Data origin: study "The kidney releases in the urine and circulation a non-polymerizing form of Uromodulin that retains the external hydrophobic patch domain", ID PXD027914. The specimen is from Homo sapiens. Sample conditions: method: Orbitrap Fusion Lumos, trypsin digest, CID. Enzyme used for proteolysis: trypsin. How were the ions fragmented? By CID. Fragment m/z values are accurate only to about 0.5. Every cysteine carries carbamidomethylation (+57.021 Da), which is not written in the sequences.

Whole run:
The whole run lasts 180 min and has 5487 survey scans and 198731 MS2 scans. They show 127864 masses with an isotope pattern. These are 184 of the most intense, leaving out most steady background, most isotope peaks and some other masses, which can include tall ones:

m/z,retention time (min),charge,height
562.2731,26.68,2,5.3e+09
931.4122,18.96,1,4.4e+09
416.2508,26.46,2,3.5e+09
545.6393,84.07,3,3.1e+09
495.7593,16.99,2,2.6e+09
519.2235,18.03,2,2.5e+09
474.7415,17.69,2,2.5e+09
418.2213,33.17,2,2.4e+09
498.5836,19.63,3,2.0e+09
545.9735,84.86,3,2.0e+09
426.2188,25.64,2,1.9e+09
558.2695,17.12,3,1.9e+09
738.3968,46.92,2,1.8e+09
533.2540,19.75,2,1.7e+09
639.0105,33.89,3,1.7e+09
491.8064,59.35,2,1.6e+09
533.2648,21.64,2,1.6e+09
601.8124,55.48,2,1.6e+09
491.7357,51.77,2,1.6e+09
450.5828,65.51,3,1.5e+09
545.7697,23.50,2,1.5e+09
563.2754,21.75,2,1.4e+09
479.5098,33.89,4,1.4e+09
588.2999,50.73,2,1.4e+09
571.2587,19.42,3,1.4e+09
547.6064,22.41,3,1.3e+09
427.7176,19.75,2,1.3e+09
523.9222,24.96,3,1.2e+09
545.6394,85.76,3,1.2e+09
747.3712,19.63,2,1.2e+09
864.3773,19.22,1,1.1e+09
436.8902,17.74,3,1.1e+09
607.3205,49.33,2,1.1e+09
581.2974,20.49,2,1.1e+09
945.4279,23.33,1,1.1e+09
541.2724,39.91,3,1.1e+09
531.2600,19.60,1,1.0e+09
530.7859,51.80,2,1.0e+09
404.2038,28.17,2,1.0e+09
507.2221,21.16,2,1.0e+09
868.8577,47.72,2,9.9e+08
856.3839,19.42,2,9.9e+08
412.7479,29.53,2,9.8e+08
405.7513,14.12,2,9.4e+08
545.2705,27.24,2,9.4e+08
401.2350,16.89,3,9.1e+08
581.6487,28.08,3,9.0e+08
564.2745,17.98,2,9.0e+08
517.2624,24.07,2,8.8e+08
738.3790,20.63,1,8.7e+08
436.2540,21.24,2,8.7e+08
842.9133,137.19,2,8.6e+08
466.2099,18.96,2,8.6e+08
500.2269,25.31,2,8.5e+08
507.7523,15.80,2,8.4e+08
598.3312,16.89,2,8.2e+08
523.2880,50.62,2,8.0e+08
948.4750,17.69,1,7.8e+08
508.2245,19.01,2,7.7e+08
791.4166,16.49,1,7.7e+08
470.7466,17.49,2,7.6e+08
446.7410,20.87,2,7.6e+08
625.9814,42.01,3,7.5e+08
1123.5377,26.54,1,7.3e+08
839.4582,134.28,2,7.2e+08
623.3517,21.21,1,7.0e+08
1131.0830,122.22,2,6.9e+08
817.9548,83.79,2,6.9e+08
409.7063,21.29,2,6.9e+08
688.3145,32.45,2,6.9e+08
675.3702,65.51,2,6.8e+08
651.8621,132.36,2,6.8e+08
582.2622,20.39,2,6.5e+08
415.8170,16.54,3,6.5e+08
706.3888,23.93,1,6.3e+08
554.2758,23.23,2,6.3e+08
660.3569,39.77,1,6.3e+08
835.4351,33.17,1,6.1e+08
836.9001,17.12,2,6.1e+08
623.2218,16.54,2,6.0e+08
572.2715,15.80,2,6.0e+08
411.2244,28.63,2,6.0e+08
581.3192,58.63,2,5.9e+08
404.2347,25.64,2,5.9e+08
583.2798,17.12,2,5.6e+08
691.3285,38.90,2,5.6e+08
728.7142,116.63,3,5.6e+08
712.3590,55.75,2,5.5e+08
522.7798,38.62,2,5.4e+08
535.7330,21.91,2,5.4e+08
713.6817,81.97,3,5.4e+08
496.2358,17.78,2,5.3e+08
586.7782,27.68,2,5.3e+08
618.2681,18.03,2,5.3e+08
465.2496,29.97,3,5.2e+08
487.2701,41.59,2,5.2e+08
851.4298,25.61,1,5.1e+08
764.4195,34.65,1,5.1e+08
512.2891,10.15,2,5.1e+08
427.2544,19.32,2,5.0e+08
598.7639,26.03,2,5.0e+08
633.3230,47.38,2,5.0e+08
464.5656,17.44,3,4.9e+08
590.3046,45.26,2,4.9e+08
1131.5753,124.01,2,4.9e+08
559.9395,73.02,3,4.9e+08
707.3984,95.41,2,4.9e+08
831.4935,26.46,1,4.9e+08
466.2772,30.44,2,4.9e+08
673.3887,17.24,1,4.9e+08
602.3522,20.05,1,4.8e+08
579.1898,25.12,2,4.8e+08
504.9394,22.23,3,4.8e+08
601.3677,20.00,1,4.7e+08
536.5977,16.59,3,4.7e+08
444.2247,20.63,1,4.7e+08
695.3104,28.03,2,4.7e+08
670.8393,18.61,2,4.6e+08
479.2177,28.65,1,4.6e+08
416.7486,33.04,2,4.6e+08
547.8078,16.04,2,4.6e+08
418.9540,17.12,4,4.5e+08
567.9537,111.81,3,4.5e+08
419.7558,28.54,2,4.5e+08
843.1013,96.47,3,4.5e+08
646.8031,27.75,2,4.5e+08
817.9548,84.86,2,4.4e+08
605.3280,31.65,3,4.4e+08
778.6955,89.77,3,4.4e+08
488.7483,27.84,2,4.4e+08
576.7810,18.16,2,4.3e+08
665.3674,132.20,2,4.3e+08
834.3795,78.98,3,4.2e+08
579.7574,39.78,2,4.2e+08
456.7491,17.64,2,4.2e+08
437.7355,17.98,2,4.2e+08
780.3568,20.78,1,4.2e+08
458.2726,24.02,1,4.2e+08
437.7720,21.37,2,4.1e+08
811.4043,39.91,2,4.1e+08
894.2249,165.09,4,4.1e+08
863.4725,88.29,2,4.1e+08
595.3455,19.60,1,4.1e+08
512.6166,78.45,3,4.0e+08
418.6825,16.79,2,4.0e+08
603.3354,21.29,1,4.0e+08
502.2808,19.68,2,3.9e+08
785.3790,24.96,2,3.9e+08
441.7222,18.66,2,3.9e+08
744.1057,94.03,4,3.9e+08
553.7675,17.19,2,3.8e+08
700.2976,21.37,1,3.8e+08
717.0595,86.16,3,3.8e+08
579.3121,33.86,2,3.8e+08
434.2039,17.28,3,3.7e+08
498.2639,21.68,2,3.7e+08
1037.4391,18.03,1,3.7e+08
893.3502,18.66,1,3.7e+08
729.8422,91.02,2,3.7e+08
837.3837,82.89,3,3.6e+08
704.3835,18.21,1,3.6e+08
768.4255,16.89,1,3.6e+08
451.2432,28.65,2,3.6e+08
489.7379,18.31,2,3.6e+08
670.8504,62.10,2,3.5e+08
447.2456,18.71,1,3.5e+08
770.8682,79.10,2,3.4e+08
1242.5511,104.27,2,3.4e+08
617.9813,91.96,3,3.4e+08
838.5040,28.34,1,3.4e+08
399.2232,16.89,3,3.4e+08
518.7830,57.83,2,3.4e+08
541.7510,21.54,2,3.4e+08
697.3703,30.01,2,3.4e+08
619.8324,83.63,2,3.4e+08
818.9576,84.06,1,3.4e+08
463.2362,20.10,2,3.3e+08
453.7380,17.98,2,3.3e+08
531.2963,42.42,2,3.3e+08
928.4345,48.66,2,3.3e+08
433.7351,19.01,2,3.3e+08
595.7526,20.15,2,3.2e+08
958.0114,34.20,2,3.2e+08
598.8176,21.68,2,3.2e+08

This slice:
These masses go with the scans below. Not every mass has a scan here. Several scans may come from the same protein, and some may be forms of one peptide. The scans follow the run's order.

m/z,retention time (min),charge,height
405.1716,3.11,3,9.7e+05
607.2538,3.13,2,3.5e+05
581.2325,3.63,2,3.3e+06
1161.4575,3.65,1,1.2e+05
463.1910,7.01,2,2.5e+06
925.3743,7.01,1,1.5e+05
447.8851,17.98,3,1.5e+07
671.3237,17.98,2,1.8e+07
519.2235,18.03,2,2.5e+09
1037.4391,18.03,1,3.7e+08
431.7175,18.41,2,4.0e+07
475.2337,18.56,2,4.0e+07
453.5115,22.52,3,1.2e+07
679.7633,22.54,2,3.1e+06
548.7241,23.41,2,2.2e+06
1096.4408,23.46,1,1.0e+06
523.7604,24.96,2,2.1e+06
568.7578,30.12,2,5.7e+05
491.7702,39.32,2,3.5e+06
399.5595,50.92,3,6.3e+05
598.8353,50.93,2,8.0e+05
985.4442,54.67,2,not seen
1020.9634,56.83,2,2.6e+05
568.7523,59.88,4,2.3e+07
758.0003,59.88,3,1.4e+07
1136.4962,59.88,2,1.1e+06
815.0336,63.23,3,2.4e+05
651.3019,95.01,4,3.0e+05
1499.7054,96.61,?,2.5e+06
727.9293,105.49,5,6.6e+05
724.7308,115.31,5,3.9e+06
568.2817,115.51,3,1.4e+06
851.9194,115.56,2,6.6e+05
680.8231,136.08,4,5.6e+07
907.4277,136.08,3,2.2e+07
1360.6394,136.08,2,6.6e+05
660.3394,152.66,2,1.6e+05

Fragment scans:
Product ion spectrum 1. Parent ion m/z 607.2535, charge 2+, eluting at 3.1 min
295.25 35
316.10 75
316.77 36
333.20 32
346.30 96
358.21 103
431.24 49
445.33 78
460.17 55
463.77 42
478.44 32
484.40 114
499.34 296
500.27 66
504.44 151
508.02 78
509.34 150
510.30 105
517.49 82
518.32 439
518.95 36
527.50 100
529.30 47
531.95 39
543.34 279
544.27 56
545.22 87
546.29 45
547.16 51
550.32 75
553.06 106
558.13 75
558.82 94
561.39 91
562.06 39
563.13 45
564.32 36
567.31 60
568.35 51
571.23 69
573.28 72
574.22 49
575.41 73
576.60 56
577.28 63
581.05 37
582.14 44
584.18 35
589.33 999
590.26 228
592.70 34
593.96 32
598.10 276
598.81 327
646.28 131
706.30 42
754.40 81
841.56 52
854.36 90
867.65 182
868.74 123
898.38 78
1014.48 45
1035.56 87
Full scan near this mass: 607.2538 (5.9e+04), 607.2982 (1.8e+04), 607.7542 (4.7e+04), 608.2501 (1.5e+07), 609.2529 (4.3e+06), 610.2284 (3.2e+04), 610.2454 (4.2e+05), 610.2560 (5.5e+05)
Likeliest peptide: KACAHWSGHC, probability 99%
Assignments: 316.10 -> y2 | 431.24 -> b4 | 460.17 -> y4 | 518.32 -> b9²⁺ | 543.34 -> y9²⁺ | 550.32 -> b5-H2O | 598.10 -> prec-H2O²⁺ | 646.28 -> y5 | 754.40 -> b6 | 841.56 -> b7 | 854.36 -> y7 | 898.38 -> b8 | 1014.48 -> y8 | 1035.56 -> b9

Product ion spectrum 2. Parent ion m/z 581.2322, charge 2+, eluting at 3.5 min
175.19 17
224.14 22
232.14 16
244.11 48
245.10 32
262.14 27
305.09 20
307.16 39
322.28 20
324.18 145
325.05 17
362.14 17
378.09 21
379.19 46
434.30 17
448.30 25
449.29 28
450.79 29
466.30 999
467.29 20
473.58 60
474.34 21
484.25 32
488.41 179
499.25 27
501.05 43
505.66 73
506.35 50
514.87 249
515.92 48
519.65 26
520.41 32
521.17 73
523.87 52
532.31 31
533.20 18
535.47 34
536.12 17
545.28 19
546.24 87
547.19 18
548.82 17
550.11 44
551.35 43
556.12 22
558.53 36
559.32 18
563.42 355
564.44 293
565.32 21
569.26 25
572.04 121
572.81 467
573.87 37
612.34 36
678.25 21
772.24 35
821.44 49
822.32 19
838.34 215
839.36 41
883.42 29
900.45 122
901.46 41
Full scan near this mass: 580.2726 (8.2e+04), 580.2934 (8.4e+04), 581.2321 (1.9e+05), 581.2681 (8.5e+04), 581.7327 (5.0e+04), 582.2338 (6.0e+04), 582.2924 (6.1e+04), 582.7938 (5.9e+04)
Likeliest peptide: WHCQCKQD, probability 99%
Assignments: 244.11 -> y2-H2O | 262.14 -> y2 | 324.18 -> b2 | 466.30 -> b3-H2O | 467.29 -> b3-H2O+i | 484.25 -> b3 | 488.41 -> y7²⁺ | 514.87 -> b7²⁺ | 532.31 -> y4-H2O | 550.11 -> y4 | 572.04 -> prec-H2O²⁺ | 612.34 -> b4 | 678.25 -> y5 | 772.24 -> b5 | 838.34 -> y6 | 839.36 -> y6+i | 883.42 -> b6-NH3 | 900.45 -> b6 | 901.46 -> b6+i

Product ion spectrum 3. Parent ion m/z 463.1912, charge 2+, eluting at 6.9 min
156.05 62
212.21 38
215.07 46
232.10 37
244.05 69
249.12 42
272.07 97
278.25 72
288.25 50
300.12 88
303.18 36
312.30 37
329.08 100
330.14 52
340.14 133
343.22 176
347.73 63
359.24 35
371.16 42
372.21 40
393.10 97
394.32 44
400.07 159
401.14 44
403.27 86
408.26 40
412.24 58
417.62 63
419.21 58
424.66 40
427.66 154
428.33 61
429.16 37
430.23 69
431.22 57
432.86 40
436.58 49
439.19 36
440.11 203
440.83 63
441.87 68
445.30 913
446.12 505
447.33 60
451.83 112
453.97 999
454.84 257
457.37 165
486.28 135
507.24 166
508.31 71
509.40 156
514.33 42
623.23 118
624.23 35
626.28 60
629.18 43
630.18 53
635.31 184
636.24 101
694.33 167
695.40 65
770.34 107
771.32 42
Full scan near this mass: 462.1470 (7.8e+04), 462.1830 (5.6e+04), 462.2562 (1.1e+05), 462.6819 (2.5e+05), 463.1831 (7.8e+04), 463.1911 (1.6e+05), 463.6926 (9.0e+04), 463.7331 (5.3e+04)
Likeliest peptide: ACAHWSGH, probability 99%
Assignments: 156.05 -> y1 | 232.10 -> b2 | 300.12 -> y3 | 427.66 -> y7²⁺ | 440.11 -> b4 | 453.97 -> prec-H2O²⁺ | 486.28 -> y4 | 623.23 -> y5 | 624.23 -> y5+i | 626.28 -> b5 | 694.33 -> y6 | 770.34 -> b7 | 771.32 -> b7+i

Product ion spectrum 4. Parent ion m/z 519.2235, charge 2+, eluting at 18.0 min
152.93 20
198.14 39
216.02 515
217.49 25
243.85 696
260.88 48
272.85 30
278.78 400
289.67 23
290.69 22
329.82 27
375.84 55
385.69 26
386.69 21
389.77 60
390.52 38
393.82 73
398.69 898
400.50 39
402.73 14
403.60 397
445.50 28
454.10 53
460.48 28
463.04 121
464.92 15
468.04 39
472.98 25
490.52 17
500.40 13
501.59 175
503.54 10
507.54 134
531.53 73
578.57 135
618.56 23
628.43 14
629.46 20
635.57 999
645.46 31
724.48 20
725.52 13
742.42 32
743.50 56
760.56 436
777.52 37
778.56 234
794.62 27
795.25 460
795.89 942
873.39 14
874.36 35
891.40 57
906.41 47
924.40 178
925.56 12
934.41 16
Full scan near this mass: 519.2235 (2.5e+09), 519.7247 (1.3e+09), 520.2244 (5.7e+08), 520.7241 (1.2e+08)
Likeliest peptide: LECGANDMK, probability 99%
Assignments: 403.60 -> b3 | 460.48 -> b4 | 463.04 -> y8²⁺ | 507.54 -> y4 | 531.53 -> b5 | 578.57 -> y5 | 618.56 -> y6-NH3 | 635.57 -> y6 | 645.46 -> b6 | 742.42 -> b7-H2O | 743.50 -> b7-NH3 | 760.56 -> b7 | 777.52 -> y7-H2O | 778.56 -> y7-NH3 | 795.25 -> y7 | 924.40 -> y8 | 925.56 -> y8+i

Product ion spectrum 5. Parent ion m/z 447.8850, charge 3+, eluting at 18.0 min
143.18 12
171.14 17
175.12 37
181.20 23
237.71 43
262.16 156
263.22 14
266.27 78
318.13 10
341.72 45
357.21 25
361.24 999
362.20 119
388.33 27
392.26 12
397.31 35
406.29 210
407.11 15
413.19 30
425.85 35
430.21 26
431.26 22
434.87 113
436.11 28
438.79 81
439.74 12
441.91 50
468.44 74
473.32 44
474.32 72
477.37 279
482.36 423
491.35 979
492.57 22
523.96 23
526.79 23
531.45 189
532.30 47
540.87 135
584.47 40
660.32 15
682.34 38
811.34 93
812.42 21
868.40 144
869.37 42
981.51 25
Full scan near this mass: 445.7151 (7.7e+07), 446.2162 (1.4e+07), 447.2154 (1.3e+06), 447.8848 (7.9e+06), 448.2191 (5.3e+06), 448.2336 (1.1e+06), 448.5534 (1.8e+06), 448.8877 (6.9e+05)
Likeliest peptide: GTHPSSDEGIVSR, probability 99%
Assignments: 175.12 -> y1 | 181.20 -> y3²⁺ | 237.71 -> y4²⁺ | 262.16 -> y2 | 266.27 -> y5²⁺ | 341.72 -> b7²⁺ | 361.24 -> y3 | 362.20 -> y3+i | 388.33 -> y7²⁺ | 397.31 -> b8-H2O²⁺ | 406.29 -> b8²⁺ | 425.85 -> b9-H2O²⁺ | 434.87 -> b9²⁺ | 441.91 -> prec-H2O³⁺ | 474.32 -> y4 | 482.36 -> b10-H2O²⁺ | 491.35 -> b10²⁺ | 523.96 -> y10²⁺ | 531.45 -> y5 | 532.30 -> y5+i | 540.87 -> b11²⁺ | 584.47 -> b12²⁺ | 660.32 -> y6 | 682.34 -> b7 | 811.34 -> b8 | 812.42 -> b8+i | 868.40 -> b9 | 869.37 -> b9+i | 981.51 -> b10

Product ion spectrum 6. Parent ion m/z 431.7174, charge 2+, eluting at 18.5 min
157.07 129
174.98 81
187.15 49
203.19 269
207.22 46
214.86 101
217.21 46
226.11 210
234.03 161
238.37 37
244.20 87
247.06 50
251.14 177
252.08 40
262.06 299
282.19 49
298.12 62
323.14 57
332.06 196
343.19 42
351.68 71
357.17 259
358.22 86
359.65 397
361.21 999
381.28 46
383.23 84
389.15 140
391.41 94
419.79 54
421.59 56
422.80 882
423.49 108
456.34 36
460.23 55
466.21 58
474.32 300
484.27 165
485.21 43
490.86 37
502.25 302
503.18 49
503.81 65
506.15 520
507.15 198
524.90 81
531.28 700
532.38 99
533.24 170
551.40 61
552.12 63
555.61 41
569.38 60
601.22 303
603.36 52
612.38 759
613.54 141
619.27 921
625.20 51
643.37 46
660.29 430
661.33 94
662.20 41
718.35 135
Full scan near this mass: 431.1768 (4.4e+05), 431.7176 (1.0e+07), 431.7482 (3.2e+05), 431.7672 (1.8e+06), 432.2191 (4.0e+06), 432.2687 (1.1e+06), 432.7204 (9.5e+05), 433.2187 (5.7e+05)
Relative to scan 5, this peptide measures about 479.21 Da lighter. Shared peaks include that scan's y2, y3, y4, y5 and y6. Shifted by that mass: that scan's b8 to 332.06 (b3 here), b9 to 389.15 (b4 here), b10 to 502.25 (b5 here).
Likeliest peptide: SDEGIVSR, probability 99%
Assignments: 157.07 -> y1-H2O | 174.98 -> a2 or y1 | 262.06 -> y2 | 332.06 -> b3 | 343.19 -> y3-H2O | 361.21 -> y3 | 389.15 -> b4 | 422.80 -> prec-H2O²⁺ | 456.34 -> y4-H2O | 474.32 -> y4 | 484.27 -> b5-H2O | 485.21 -> b5-H2O+i | 502.25 -> b5 | 503.18 -> b5+i | 531.28 -> y5 | 532.38 -> y5+i | 601.22 -> b6 | 643.37 -> y6-NH3 | 660.29 -> y6 | 661.33 -> y6+i

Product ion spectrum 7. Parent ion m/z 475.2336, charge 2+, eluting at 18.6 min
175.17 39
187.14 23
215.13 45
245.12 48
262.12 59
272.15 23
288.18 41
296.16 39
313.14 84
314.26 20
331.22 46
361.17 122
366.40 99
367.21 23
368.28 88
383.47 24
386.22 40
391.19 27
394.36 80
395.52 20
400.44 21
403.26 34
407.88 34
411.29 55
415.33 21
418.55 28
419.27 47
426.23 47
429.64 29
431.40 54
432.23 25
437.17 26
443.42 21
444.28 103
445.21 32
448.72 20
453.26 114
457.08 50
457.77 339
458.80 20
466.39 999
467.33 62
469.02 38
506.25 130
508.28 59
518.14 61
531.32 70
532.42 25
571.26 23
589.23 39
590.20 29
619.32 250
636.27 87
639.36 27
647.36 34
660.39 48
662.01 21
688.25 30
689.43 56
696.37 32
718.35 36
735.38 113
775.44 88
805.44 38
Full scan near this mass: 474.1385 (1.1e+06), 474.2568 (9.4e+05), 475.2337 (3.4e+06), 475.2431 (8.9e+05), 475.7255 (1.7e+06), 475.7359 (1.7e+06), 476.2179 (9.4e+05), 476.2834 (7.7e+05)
Against scan 6, the neutral mass is about 87.03 Da heavier. Shared peaks include scan 6's y3, y5 and y6. Shifted by that mass: scan 6's b3 to 419.27 (b4 here), b5 to 589.23 (b6 here), b6 to 688.25 (b7 here).
Likeliest peptide: SSDEGIVSR, probability 99%
Assignments: 245.12 -> y2-NH3 | 272.15 -> b3-H2O | 361.17 -> y3 | 391.19 -> a4 | 419.27 -> b4 | 466.39 -> prec-H2O²⁺ | 531.32 -> y5 | 532.42 -> y5+i | 571.26 -> b6-H2O | 589.23 -> b6 | 660.39 -> y6 | 688.25 -> b7 | 775.44 -> y7

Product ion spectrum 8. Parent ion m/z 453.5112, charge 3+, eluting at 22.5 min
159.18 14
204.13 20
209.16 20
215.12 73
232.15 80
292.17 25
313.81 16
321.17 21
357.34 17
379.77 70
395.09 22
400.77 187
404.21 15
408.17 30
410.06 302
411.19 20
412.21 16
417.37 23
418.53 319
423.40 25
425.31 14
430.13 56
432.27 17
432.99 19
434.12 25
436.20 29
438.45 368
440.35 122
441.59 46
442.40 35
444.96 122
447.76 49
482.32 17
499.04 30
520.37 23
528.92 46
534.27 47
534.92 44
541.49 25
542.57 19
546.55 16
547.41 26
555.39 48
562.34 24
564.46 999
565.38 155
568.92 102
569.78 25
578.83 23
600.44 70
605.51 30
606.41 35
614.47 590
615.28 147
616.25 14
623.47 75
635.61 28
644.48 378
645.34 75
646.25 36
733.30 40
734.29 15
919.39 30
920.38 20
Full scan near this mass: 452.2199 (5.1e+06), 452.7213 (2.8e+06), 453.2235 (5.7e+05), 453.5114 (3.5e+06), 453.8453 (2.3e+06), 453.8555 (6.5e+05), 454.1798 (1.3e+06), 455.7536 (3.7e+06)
Compared with scan 3, this peptide measures about 433.14 Da heavier. The peaks in common include scan 3's b2 and b4. Shifted by that mass, divided by the ion's charge: that scan's y3 to 733.30 (y6 here), y4 to 919.39 (y7 here), y7²⁺ to 644.48 (y10²⁺ here).
Likeliest peptide: ACAHWSGHCCL, probability 99%
Assignments: 232.15 -> b2 | 292.17 -> y2 | 410.06 -> b10³⁺ | 434.12 -> y3-H2O | 440.35 -> b4 | 444.96 -> b8-H2O²⁺ | 528.92 -> y8²⁺ | 534.27 -> b9²⁺ | 564.46 -> y9²⁺ | 614.47 -> b10²⁺ | 644.48 -> y10²⁺ | 733.30 -> y6 | 734.29 -> y6+i | 919.39 -> y7 | 920.38 -> y7+i

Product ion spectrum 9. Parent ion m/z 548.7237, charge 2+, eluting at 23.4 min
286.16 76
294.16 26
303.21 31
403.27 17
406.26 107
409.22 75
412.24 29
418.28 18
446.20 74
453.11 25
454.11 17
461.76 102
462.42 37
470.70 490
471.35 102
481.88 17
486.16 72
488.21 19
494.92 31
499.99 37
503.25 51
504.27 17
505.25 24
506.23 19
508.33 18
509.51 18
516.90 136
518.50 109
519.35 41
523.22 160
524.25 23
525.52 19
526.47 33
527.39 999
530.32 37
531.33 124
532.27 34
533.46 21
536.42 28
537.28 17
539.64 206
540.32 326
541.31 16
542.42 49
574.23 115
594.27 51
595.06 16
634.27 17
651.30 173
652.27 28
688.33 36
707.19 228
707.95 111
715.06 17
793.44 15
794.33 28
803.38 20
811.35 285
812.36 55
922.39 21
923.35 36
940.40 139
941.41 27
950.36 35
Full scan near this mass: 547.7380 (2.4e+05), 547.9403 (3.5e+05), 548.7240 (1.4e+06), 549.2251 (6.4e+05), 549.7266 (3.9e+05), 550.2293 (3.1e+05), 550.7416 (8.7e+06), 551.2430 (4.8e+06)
Likeliest peptide: [+43.0058]-LECGANDM[+15.9949]K, probability 85%
Assignments: 286.16 -> b2 | 294.16 -> y2 | 406.26 -> y7²⁺ | 409.22 -> y3 | 446.20 -> b3 | 461.76 -> y8-H2O²⁺ | 470.70 -> y8²⁺ | 503.25 -> b4 | 504.27 -> b4+i | 505.25 -> y4-H2O | 523.22 -> y4 | 524.25 -> y4+i | 539.64 -> prec-H2O²⁺ | 574.23 -> b5 | 594.27 -> y5 | 651.30 -> y6 | 652.27 -> y6+i | 688.33 -> b6 | 794.33 -> y7-NH3 | 811.35 -> y7 | 812.36 -> y7+i | 923.35 -> y8-NH3 | 940.40 -> y8 | 941.41 -> y8+i | 950.36 -> b8

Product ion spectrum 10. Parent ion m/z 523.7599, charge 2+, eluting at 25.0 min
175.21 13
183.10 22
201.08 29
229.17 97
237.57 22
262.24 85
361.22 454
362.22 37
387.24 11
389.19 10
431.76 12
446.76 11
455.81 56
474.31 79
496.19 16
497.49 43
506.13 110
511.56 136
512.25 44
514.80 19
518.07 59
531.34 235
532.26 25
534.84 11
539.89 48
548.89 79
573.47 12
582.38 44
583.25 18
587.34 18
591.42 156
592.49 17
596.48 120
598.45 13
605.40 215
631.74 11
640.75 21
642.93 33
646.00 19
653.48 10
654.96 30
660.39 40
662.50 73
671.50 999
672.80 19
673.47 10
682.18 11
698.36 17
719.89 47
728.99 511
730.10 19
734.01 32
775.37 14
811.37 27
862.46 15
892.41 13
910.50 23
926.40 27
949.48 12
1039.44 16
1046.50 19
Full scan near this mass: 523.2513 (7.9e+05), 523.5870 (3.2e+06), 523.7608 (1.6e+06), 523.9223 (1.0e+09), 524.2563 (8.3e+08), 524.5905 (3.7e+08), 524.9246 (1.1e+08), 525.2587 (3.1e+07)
Against scan 7, the neutral mass is about 97.05 Da heavier. Shared peaks include that scan's y3, y5 and y6.
Likeliest peptide: PSSDEGIVSR, probability 99%
Assignments: 262.24 -> y2 | 361.22 -> y3 | 362.22 -> y3+i | 474.31 -> y4 | 531.34 -> y5 | 532.26 -> y5+i | 660.39 -> y6

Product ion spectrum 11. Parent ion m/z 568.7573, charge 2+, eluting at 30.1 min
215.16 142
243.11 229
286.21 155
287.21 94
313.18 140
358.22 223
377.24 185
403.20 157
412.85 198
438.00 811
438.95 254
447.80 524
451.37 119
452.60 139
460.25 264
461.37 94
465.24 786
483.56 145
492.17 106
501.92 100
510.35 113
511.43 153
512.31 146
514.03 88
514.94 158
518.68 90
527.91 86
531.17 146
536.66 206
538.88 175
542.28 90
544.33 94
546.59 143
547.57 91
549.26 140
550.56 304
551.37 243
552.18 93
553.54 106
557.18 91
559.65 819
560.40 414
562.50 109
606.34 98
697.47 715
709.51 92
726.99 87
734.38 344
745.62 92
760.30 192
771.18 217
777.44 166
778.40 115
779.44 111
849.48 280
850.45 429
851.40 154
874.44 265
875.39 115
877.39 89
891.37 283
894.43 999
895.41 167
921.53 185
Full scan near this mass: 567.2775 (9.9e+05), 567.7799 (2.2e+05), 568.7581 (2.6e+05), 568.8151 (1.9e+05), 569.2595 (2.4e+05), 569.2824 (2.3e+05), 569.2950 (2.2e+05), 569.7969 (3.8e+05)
Against scan 4, this peptide measures about 99.07 Da heavier. The peaks in common include that scan's b3, b4, b5 and b7. Moved by the same mass: scan 4's y4 to 606.34 (y5 here), y6 to 734.38 (y7 here), y7 to 894.43 (y8 here).
Likeliest peptide: LECGANDMKV, probability 99%
Assignments: 215.16 -> a2 | 243.11 -> b2 | 377.24 -> y3 | 403.20 -> b3 | 447.80 -> y8²⁺ | 460.25 -> b4 | 461.37 -> b4+i | 492.17 -> y4 | 531.17 -> b5 | 559.65 -> prec-H2O²⁺ | 606.34 -> y5 | 734.38 -> y7 | 760.30 -> b7 | 877.39 -> y8-NH3 | 891.37 -> b8 | 894.43 -> y8 | 895.41 -> y8+i

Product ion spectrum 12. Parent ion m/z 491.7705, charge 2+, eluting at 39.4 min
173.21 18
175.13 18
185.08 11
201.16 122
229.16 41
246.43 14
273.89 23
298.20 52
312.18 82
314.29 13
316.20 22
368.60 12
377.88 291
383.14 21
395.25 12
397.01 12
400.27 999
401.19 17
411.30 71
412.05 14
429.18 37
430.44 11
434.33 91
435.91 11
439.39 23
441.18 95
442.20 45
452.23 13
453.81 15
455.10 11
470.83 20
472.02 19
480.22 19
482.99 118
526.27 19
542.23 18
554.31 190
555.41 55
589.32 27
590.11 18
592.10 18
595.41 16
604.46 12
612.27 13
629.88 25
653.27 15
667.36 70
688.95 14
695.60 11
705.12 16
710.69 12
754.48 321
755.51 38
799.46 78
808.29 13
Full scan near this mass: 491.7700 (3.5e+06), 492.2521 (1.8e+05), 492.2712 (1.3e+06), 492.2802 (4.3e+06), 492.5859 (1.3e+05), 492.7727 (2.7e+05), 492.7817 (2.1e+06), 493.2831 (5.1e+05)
Likeliest peptide: DISLLEHR, probability 99%
Assignments: 201.16 -> a2 | 229.16 -> b2 | 298.20 -> b3-H2O | 312.18 -> y2 | 316.20 -> b3 | 377.88 -> y6²⁺ | 411.30 -> b4-H2O | 429.18 -> b4 | 434.33 -> y7²⁺ | 441.18 -> y3 | 482.99 -> prec-H2O²⁺ | 554.31 -> y4 | 555.41 -> y4+i | 667.36 -> y5 | 754.48 -> y6 | 755.51 -> y6+i

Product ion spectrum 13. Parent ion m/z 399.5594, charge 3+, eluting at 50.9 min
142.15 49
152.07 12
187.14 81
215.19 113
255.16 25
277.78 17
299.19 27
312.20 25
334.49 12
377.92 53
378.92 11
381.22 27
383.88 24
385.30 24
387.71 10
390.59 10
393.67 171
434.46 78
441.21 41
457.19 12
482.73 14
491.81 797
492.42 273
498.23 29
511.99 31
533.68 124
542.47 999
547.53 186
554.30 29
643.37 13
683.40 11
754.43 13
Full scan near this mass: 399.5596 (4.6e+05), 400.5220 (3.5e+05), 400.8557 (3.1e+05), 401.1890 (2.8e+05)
Relative to scan 12, this peptide measures about 214.13 Da heavier. Recurring here: scan 12's y3, y4, y6 and y6²⁺. Moved by the same mass: scan 12's b4 to 643.37 (b6 here).
Likeliest peptide: ITDISLLEHR, probability 99%
Assignments: 187.14 -> a2 | 215.19 -> b2 | 377.92 -> y6²⁺ | 393.67 -> prec-H2O³⁺ | 441.21 -> y3 | 491.81 -> y8²⁺ | 511.99 -> b9²⁺ | 533.68 -> y9-H2O²⁺ or y9-NH3²⁺ | 542.47 -> y9²⁺ | 554.30 -> y4 | 643.37 -> b6 | 754.43 -> y6

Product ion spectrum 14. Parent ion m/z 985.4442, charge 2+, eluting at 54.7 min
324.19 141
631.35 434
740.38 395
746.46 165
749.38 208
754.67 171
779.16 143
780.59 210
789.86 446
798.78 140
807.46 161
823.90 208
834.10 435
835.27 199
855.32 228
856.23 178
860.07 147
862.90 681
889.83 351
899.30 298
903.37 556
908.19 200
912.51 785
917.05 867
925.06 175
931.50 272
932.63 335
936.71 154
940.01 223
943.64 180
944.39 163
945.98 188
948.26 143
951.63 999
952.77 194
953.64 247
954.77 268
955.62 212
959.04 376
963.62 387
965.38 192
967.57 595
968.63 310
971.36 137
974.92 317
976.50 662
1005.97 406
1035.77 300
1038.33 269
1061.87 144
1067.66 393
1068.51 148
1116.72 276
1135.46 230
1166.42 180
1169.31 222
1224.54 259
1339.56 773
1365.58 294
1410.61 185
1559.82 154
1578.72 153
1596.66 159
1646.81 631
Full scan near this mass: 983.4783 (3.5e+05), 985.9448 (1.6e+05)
Likeliest peptide: HWSGHCCLWDASVQVK, probability 99%
Assignments: 324.19 -> b2 | 631.35 -> y6 | 746.46 -> y7 | 749.38 -> b12²⁺ | 780.59 -> y13²⁺ | 823.90 -> y14²⁺ | 862.90 -> b14²⁺ | 912.51 -> b15²⁺ | 917.05 -> y15²⁺ | 932.63 -> y8 | 976.50 -> prec-H2O²⁺ | 1038.33 -> b8 | 1224.54 -> b9 | 1339.56 -> b10 | 1365.58 -> y11 | 1410.61 -> b11 | 1559.82 -> y13 | 1578.72 -> b13-H2O | 1596.66 -> b13 | 1646.81 -> y14

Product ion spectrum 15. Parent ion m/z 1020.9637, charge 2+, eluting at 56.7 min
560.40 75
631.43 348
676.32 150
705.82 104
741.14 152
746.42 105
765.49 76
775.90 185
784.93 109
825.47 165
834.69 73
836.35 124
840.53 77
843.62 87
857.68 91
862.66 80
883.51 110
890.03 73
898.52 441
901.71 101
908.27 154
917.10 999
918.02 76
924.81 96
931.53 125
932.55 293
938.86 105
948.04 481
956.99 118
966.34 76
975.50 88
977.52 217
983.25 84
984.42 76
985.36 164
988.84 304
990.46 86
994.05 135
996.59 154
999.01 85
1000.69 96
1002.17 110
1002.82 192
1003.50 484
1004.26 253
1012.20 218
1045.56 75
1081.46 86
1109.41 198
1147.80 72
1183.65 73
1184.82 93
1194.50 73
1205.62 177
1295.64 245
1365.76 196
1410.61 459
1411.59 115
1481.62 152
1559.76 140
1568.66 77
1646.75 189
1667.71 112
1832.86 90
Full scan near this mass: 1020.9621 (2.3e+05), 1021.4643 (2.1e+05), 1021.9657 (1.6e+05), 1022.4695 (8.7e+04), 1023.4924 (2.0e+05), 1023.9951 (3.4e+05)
Compared with scan 14, this peptide measures about 71.04 Da heavier. Recurring here: that scan's y6, y7, y8, y11, y13, y14 and y15²⁺. Moved by the same mass, divided by the ion's charge: scan 14's b8 to 1109.41 (b9 here), b9 to 1295.64 (b10 here), b10 to 1410.61 (b11 here), b11 to 1481.62 (b12 here), b12²⁺ to 784.93 (b13²⁺ here).
Likeliest peptide: AHWSGHCCLWDASVQVK, probability 99%
Assignments: 560.40 -> y5 | 631.43 -> y6 | 676.32 -> b6 | 705.82 -> b11²⁺ | 746.42 -> y7 | 784.93 -> b13²⁺ | 834.69 -> b14²⁺ | 836.35 -> b7 | 898.52 -> b15²⁺ | 917.10 -> y15²⁺ | 932.55 -> y8 | 948.04 -> b16²⁺ | 1012.20 -> prec-H2O²⁺ | 1045.56 -> y9 | 1081.46 -> a9 | 1109.41 -> b9 | 1205.62 -> y10 | 1295.64 -> b10 | 1365.76 -> y11 | 1410.61 -> b11 | 1411.59 -> b11+i | 1481.62 -> b12 | 1559.76 -> y13 | 1568.66 -> b13 | 1646.75 -> y14 | 1667.71 -> b14 | 1832.86 -> y15

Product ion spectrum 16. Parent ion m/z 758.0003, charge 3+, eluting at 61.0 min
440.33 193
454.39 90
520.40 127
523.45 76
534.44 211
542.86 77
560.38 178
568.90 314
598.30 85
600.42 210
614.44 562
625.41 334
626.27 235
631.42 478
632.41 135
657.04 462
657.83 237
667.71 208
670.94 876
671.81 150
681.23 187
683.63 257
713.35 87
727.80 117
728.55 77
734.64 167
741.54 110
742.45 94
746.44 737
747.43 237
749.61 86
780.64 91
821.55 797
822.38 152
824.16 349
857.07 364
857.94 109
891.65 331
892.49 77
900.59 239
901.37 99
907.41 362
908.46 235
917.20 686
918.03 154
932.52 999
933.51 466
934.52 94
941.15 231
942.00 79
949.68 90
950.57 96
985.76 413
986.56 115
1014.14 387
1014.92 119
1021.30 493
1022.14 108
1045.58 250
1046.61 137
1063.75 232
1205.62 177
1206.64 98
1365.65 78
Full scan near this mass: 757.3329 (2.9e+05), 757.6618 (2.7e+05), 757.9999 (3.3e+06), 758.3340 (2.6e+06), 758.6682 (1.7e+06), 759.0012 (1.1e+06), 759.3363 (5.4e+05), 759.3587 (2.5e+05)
Against scan 15, this peptide measures about 231.07 Da heavier. Shared peaks include scan 15's y5, y6, y7, y8, y9, y10, y11 and y15²⁺. Moved by the same mass, divided by the ion's charge: that scan's b6 to 907.41 (b8 here), b11²⁺ to 821.55 (b13²⁺ here), b13²⁺ to 900.59 (b15²⁺ here), b15²⁺ to 1014.14 (b17²⁺ here), b16²⁺ to 1063.75 (b18²⁺ here).
Likeliest peptide: ACAHWSGHCCLWDASVQVK, probability 99%
Assignments: 440.33 -> b4 | 454.39 -> b8²⁺ | 523.45 -> y9²⁺ | 534.44 -> b9²⁺ | 560.38 -> y5 | 598.30 -> a5 | 614.44 -> b10²⁺ | 631.42 -> y6 | 632.41 -> y6+i | 670.94 -> b11²⁺ | 681.23 -> y17³⁺ | 683.63 -> y11²⁺ | 713.35 -> b6 | 734.64 -> y18³⁺ | 746.44 -> y7 | 747.43 -> y7+i | 780.64 -> y13²⁺ | 821.55 -> b13²⁺ | 824.16 -> y14²⁺ | 857.07 -> b14²⁺ | 900.59 -> b15²⁺ | 907.41 -> b8 | 908.46 -> b8+i | 917.20 -> y15²⁺ | 932.52 -> y8 | 933.51 -> y8+i | 941.15 -> b16-H2O²⁺ | 985.76 -> y16²⁺ | 1014.14 -> b17²⁺ | 1021.30 -> y17²⁺ | 1045.58 -> y9 | 1046.61 -> y9+i | 1063.75 -> b18²⁺ | 1205.62 -> y10 | 1206.64 -> y10+i | 1365.65 -> y11

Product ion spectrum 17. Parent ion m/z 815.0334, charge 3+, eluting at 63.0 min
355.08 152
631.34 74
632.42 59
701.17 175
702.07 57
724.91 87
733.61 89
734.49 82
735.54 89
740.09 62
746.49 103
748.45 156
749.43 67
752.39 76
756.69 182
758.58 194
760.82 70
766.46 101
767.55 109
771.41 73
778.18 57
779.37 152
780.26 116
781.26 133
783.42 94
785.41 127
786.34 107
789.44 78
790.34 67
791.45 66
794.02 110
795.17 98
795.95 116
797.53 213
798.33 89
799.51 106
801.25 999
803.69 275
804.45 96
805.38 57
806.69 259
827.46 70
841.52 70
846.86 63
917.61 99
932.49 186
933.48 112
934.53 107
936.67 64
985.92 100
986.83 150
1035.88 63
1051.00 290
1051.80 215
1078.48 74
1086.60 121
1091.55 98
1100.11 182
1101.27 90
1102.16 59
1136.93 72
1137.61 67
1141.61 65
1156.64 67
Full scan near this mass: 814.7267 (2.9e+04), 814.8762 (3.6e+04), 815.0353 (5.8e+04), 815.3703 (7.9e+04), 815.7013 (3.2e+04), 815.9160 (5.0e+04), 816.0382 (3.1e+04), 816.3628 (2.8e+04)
Against scan 16, the neutral mass is about 171.10 Da heavier. Shared peaks include scan 16's y6, y7 and y8. Shifted by that mass, divided by the ion's charge: scan 16's b8 to 1078.48 (b9 here), b11²⁺ to 756.69 (b12²⁺ here).
Likeliest peptide: [+43.0058]-KACAHWSGHCCLWDASVQVK, probability 80%
Assignments: 631.34 -> y6 | 733.61 -> b18³⁺ | 746.49 -> y7 | 756.69 -> b12²⁺ | 771.41 -> y13-H2O²⁺ | 779.37 -> b6-H2O | 797.53 -> b6 | 932.49 -> y8 | 933.48 -> y8+i | 985.92 -> b16²⁺ or y16²⁺ | 1078.48 -> b9

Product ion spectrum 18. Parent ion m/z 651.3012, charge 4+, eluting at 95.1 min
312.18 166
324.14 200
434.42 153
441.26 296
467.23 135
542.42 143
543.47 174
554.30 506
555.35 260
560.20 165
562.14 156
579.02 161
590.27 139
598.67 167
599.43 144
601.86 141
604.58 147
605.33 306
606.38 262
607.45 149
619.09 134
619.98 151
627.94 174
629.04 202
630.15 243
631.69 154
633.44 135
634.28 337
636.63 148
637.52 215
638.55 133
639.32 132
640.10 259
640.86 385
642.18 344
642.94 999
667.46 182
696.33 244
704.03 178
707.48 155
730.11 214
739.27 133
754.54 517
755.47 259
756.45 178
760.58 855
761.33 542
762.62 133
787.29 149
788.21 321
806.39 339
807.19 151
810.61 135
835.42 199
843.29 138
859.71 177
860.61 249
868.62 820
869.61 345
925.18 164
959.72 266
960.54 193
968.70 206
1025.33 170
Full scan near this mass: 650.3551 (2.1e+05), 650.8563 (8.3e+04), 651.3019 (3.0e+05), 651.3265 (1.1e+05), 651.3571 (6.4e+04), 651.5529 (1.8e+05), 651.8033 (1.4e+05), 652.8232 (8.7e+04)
Likeliest peptide: WHCQCKQ[+0.9840]DFN[+0.9840]ITDISLLEHR, probability 50%; else WHCQ[+0.9840]CKQDFN[+0.9840]ITDISLLEHR, probability 45%
The fragments leave the site open.
Assignments (best match): 312.18 -> y2 | 324.14 -> b2 | 441.26 -> y3 | 554.30 -> y4 | 667.46 -> y5 | 704.03 -> b10²⁺ | 730.11 -> y12²⁺ | 754.54 -> y6 | 755.47 -> y6+i | 760.58 -> b11²⁺ or y18³⁺ | 806.39 -> y19³⁺ | 868.62 -> b13²⁺ | 925.18 -> b14²⁺ | 968.70 -> b15²⁺

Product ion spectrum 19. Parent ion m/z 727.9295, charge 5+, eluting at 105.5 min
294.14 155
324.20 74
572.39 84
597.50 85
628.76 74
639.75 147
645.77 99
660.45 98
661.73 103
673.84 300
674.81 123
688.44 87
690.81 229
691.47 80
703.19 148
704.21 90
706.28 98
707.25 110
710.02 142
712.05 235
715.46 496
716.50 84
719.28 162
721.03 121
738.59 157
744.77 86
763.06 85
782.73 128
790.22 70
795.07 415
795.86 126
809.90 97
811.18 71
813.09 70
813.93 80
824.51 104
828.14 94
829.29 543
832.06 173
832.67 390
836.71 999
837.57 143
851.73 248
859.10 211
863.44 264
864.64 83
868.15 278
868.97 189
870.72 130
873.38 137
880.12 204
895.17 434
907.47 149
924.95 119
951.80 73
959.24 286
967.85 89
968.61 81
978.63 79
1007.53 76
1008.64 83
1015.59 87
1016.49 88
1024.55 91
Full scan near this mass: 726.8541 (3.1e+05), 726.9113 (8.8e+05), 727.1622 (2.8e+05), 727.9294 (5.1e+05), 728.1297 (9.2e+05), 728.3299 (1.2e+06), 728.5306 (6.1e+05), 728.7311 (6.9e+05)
Likeliest peptide: WHCQCKQDFN[+0.9840]ITDISLLEHRLECGANDM[+15.9949]K, probability 80%; else WHCQCKQ[+0.9840]DFNITDISLLEHRLECGANDM[+15.9949]K, probability 5%; else WHCQ[+0.9840]CKQDFNITDISLLEHRLECGANDM[+15.9949]K, probability 5%
The fragments leave the site open.
Assignments (best match): 294.14 -> y2 | 324.20 -> b2 | 572.39 -> b8²⁺ | 628.76 -> y16-H2O³⁺ | 645.77 -> b9²⁺ or b15³⁺ | 673.84 -> y11²⁺ | 795.07 -> y13²⁺ | 811.18 -> y7 | 851.73 -> y14²⁺ | 895.17 -> y15²⁺ | 951.80 -> y16²⁺ | 967.85 -> b15²⁺ | 1024.55 -> b16²⁺

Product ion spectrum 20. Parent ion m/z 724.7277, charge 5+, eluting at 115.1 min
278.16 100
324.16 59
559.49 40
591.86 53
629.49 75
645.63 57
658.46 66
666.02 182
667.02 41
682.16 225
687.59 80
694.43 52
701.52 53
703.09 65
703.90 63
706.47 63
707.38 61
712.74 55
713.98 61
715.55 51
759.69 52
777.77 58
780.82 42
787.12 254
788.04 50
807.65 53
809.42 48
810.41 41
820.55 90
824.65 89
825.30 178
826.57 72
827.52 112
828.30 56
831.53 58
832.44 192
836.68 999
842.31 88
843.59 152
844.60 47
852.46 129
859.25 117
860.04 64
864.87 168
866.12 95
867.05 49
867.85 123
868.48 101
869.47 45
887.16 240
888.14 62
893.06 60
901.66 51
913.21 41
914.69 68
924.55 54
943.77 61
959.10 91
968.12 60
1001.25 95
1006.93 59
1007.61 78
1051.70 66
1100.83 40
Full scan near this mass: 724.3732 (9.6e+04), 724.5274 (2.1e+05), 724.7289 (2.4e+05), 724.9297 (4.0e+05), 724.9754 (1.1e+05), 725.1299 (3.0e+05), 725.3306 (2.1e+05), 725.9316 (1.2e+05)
Likeliest peptide: WHCQCKQDFN[+0.9840]ITDISLLEHRLECGANDMK, probability 55%; else WHCQ[+0.9840]CKQDFNITDISLLEHRLECGANDMK, probability 15%; else WHCQCKQ[+0.9840]DFNITDISLLEHRLECGANDMK, probability 15%
The fragments leave the site open.
Assignments (best match): 278.16 -> y2 | 324.16 -> b2 | 666.02 -> y11²⁺ | 787.12 -> y13²⁺ | 843.59 -> y14²⁺ | 864.87 -> y22³⁺ | 867.85 -> b13²⁺ | 887.16 -> y15²⁺ | 959.10 -> b15-H2O²⁺ | 968.12 -> b15²⁺ | 1001.25 -> y17²⁺ | 1051.70 -> y18²⁺

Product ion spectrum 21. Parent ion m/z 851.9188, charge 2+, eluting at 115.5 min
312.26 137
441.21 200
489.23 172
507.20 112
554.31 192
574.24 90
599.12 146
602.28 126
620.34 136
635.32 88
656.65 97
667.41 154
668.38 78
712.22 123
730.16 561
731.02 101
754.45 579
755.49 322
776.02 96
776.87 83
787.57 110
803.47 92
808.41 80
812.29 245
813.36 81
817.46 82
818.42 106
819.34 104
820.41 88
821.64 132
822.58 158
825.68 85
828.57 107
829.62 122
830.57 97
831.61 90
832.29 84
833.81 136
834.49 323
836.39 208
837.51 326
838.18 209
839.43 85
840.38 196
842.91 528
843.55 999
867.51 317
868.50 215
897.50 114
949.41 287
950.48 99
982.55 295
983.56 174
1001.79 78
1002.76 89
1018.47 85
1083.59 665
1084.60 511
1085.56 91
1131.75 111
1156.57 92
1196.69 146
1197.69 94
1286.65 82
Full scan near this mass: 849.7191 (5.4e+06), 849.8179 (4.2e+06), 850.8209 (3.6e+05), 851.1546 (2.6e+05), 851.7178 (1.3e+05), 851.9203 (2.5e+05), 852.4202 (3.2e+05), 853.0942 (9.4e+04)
Compared with scan 13, this peptide measures about 506.17 Da heavier. Shared peaks include that scan's y3, y4 and y6.
Likeliest peptide: Q[+0.9840]DFN[+0.9840]ITDISLLEHR, probability 98%
Assignments: 312.26 -> y2 | 441.21 -> y3 | 489.23 -> b4-H2O | 507.20 -> b4 | 554.31 -> y4 | 602.28 -> b5-H2O | 620.34 -> b5 | 667.41 -> y5 | 668.38 -> y5+i | 730.16 -> y12²⁺ | 754.45 -> y6 | 755.49 -> y6+i | 787.57 -> y13²⁺ | 818.42 -> b7-H2O | 836.39 -> b7 | 842.91 -> prec-H2O²⁺ | 867.51 -> y7 | 868.50 -> y7+i | 949.41 -> b8 | 950.48 -> b8+i | 982.55 -> y8 | 983.56 -> y8+i | 1018.47 -> b9-H2O | 1083.59 -> y9 | 1084.60 -> y9+i | 1196.69 -> y10 | 1197.69 -> y10+i

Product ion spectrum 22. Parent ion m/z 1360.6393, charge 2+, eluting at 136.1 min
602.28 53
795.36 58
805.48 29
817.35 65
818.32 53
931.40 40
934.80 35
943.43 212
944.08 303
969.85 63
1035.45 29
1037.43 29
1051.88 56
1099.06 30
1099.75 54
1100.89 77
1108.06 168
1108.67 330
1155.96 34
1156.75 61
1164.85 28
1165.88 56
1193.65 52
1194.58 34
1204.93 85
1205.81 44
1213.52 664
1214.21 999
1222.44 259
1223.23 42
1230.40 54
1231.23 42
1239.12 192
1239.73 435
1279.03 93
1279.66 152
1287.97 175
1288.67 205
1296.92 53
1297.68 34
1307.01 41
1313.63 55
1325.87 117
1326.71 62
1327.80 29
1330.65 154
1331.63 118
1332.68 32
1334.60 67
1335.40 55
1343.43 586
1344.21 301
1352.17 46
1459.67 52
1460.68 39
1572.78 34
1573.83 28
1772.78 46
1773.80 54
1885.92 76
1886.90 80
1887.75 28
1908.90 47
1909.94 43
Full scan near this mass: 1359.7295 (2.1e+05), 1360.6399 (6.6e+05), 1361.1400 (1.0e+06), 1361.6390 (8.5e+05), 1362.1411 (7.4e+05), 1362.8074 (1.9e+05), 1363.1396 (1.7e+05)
Likeliest peptide: QDFN[+0.9840]ITDISLLEHRLECGANDMK, probability 98%
Assignments: 602.28 -> b5-NH3 | 795.36 -> y7 | 817.35 -> b7-H2O | 931.40 -> b8-NH3 | 943.43 -> y16²⁺ | 1035.45 -> b9 | 1037.43 -> y9 | 1108.06 -> y19²⁺ | 1193.65 -> y10 | 1194.58 -> y10+i | 1222.44 -> b21²⁺ | 1239.12 -> y21²⁺ | 1287.97 -> b22²⁺ or y22-H2O²⁺ | 1313.63 -> y11-NH3 | 1330.65 -> y11 | 1331.63 -> y11+i | 1459.67 -> y12 | 1460.68 -> y12+i | 1572.78 -> y13 | 1573.83 -> y13+i | 1772.78 -> y15 | 1773.80 -> y15+i | 1885.92 -> y16 | 1886.90 -> y16+i | 1908.90 -> b16-NH3 | 1909.94 -> b16-NH3+i

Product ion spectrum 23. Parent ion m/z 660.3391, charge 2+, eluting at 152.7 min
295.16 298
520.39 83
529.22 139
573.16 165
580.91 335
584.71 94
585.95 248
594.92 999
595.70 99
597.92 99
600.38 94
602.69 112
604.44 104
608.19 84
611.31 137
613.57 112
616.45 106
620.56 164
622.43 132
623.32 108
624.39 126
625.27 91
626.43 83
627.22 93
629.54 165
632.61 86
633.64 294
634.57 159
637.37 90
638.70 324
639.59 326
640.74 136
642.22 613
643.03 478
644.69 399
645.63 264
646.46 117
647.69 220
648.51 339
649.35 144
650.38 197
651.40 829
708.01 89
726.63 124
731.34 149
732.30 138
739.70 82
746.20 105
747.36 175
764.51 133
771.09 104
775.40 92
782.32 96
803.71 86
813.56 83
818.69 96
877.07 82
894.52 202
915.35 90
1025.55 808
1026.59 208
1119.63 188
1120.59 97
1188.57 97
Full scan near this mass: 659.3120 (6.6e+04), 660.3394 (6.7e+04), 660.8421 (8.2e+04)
Likeliest peptide: SLGFDKVFMYL, probability 99%
Assignments: 295.16 -> y2 | 520.39 -> b5 | 573.16 -> y4 | 594.92 -> b10²⁺ | 648.51 -> b6 | 649.35 -> b6+i | 651.40 -> prec-H2O²⁺ | 747.36 -> b7 | 894.52 -> b8 | 915.35 -> y7 | 1025.55 -> b9 | 1026.59 -> b9+i | 1119.63 -> y9 | 1120.59 -> y9+i | 1188.57 -> b10

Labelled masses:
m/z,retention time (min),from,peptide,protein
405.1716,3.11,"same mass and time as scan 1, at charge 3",KACAHWSGHC,UMOD
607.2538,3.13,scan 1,KACAHWSGHC,UMOD
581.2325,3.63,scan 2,WHCQCKQD,UMOD
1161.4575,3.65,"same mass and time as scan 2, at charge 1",WHCQCKQD,UMOD
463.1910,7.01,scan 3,ACAHWSGH,UMOD
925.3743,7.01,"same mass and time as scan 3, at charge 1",ACAHWSGH,UMOD
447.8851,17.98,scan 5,GTHPSSDEGIVSR,UMOD
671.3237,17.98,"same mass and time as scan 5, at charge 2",GTHPSSDEGIVSR,UMOD
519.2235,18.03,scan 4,LECGANDMK,UMOD
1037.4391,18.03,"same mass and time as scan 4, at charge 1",LECGANDMK,UMOD
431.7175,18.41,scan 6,SDEGIVSR,UMOD
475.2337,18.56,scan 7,SSDEGIVSR,UMOD
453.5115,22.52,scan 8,ACAHWSGHCCL,UMOD
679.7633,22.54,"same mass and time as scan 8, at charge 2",ACAHWSGHCCL,UMOD
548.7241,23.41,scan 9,[+43.0058]-LECGANDM[+15.9949]K,UMOD
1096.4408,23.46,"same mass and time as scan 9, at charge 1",[+43.0058]-LECGANDM[+15.9949]K,UMOD
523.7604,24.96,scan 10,PSSDEGIVSR,UMOD
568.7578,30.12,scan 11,LECGANDMKV,UMOD
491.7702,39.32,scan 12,DISLLEHR,UMOD
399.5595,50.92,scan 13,ITDISLLEHR,UMOD
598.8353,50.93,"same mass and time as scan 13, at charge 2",ITDISLLEHR,UMOD
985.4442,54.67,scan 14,HWSGHCCLWDASVQVK,UMOD
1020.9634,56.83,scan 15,AHWSGHCCLWDASVQVK,UMOD
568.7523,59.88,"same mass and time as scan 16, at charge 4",ACAHWSGHCCLWDASVQVK,UMOD
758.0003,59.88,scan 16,ACAHWSGHCCLWDASVQVK,UMOD
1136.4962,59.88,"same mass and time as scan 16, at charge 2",ACAHWSGHCCLWDASVQVK,UMOD
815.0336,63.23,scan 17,[+43.0058]-KACAHWSGHCCLWDASVQVK (uncertain),"UMOD, if the peptide is right"
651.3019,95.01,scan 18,WHCQCKQ[+0.9840]DFN[+0.9840]ITDISLLEHR (site uncertain),UMOD
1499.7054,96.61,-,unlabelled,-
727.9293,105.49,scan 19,WHCQCKQDFN[+0.9840]ITDISLLEHRLECGANDM[+15.9949]K (site uncertain),UMOD
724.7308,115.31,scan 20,WHCQCKQDFN[+0.9840]ITDISLLEHRLECGANDMK (site uncertain),UMOD
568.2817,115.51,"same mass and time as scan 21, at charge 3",Q[+0.9840]DFN[+0.9840]ITDISLLEHR,UMOD
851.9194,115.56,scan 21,Q[+0.9840]DFN[+0.9840]ITDISLLEHR,UMOD
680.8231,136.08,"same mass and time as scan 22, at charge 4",QDFN[+0.9840]ITDISLLEHRLECGANDMK,UMOD
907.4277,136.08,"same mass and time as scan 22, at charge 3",QDFN[+0.9840]ITDISLLEHRLECGANDMK,UMOD
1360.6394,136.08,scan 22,QDFN[+0.9840]ITDISLLEHRLECGANDMK,UMOD
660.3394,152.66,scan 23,SLGFDKVFMYL,UMOD

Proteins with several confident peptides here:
- Scans 1, 2, 3, 4, 5, 6, 7, 8, 9, 10, 11, 12, 13, 14, 15, 16, 18, 19, 20, 21, 22 and 23: 20 peptides of Uromodulin (UMOD, P07911). These scans cover residues 233-265, 313-342 and 351-361 of its 640 residues. Scan 17 may belong here too.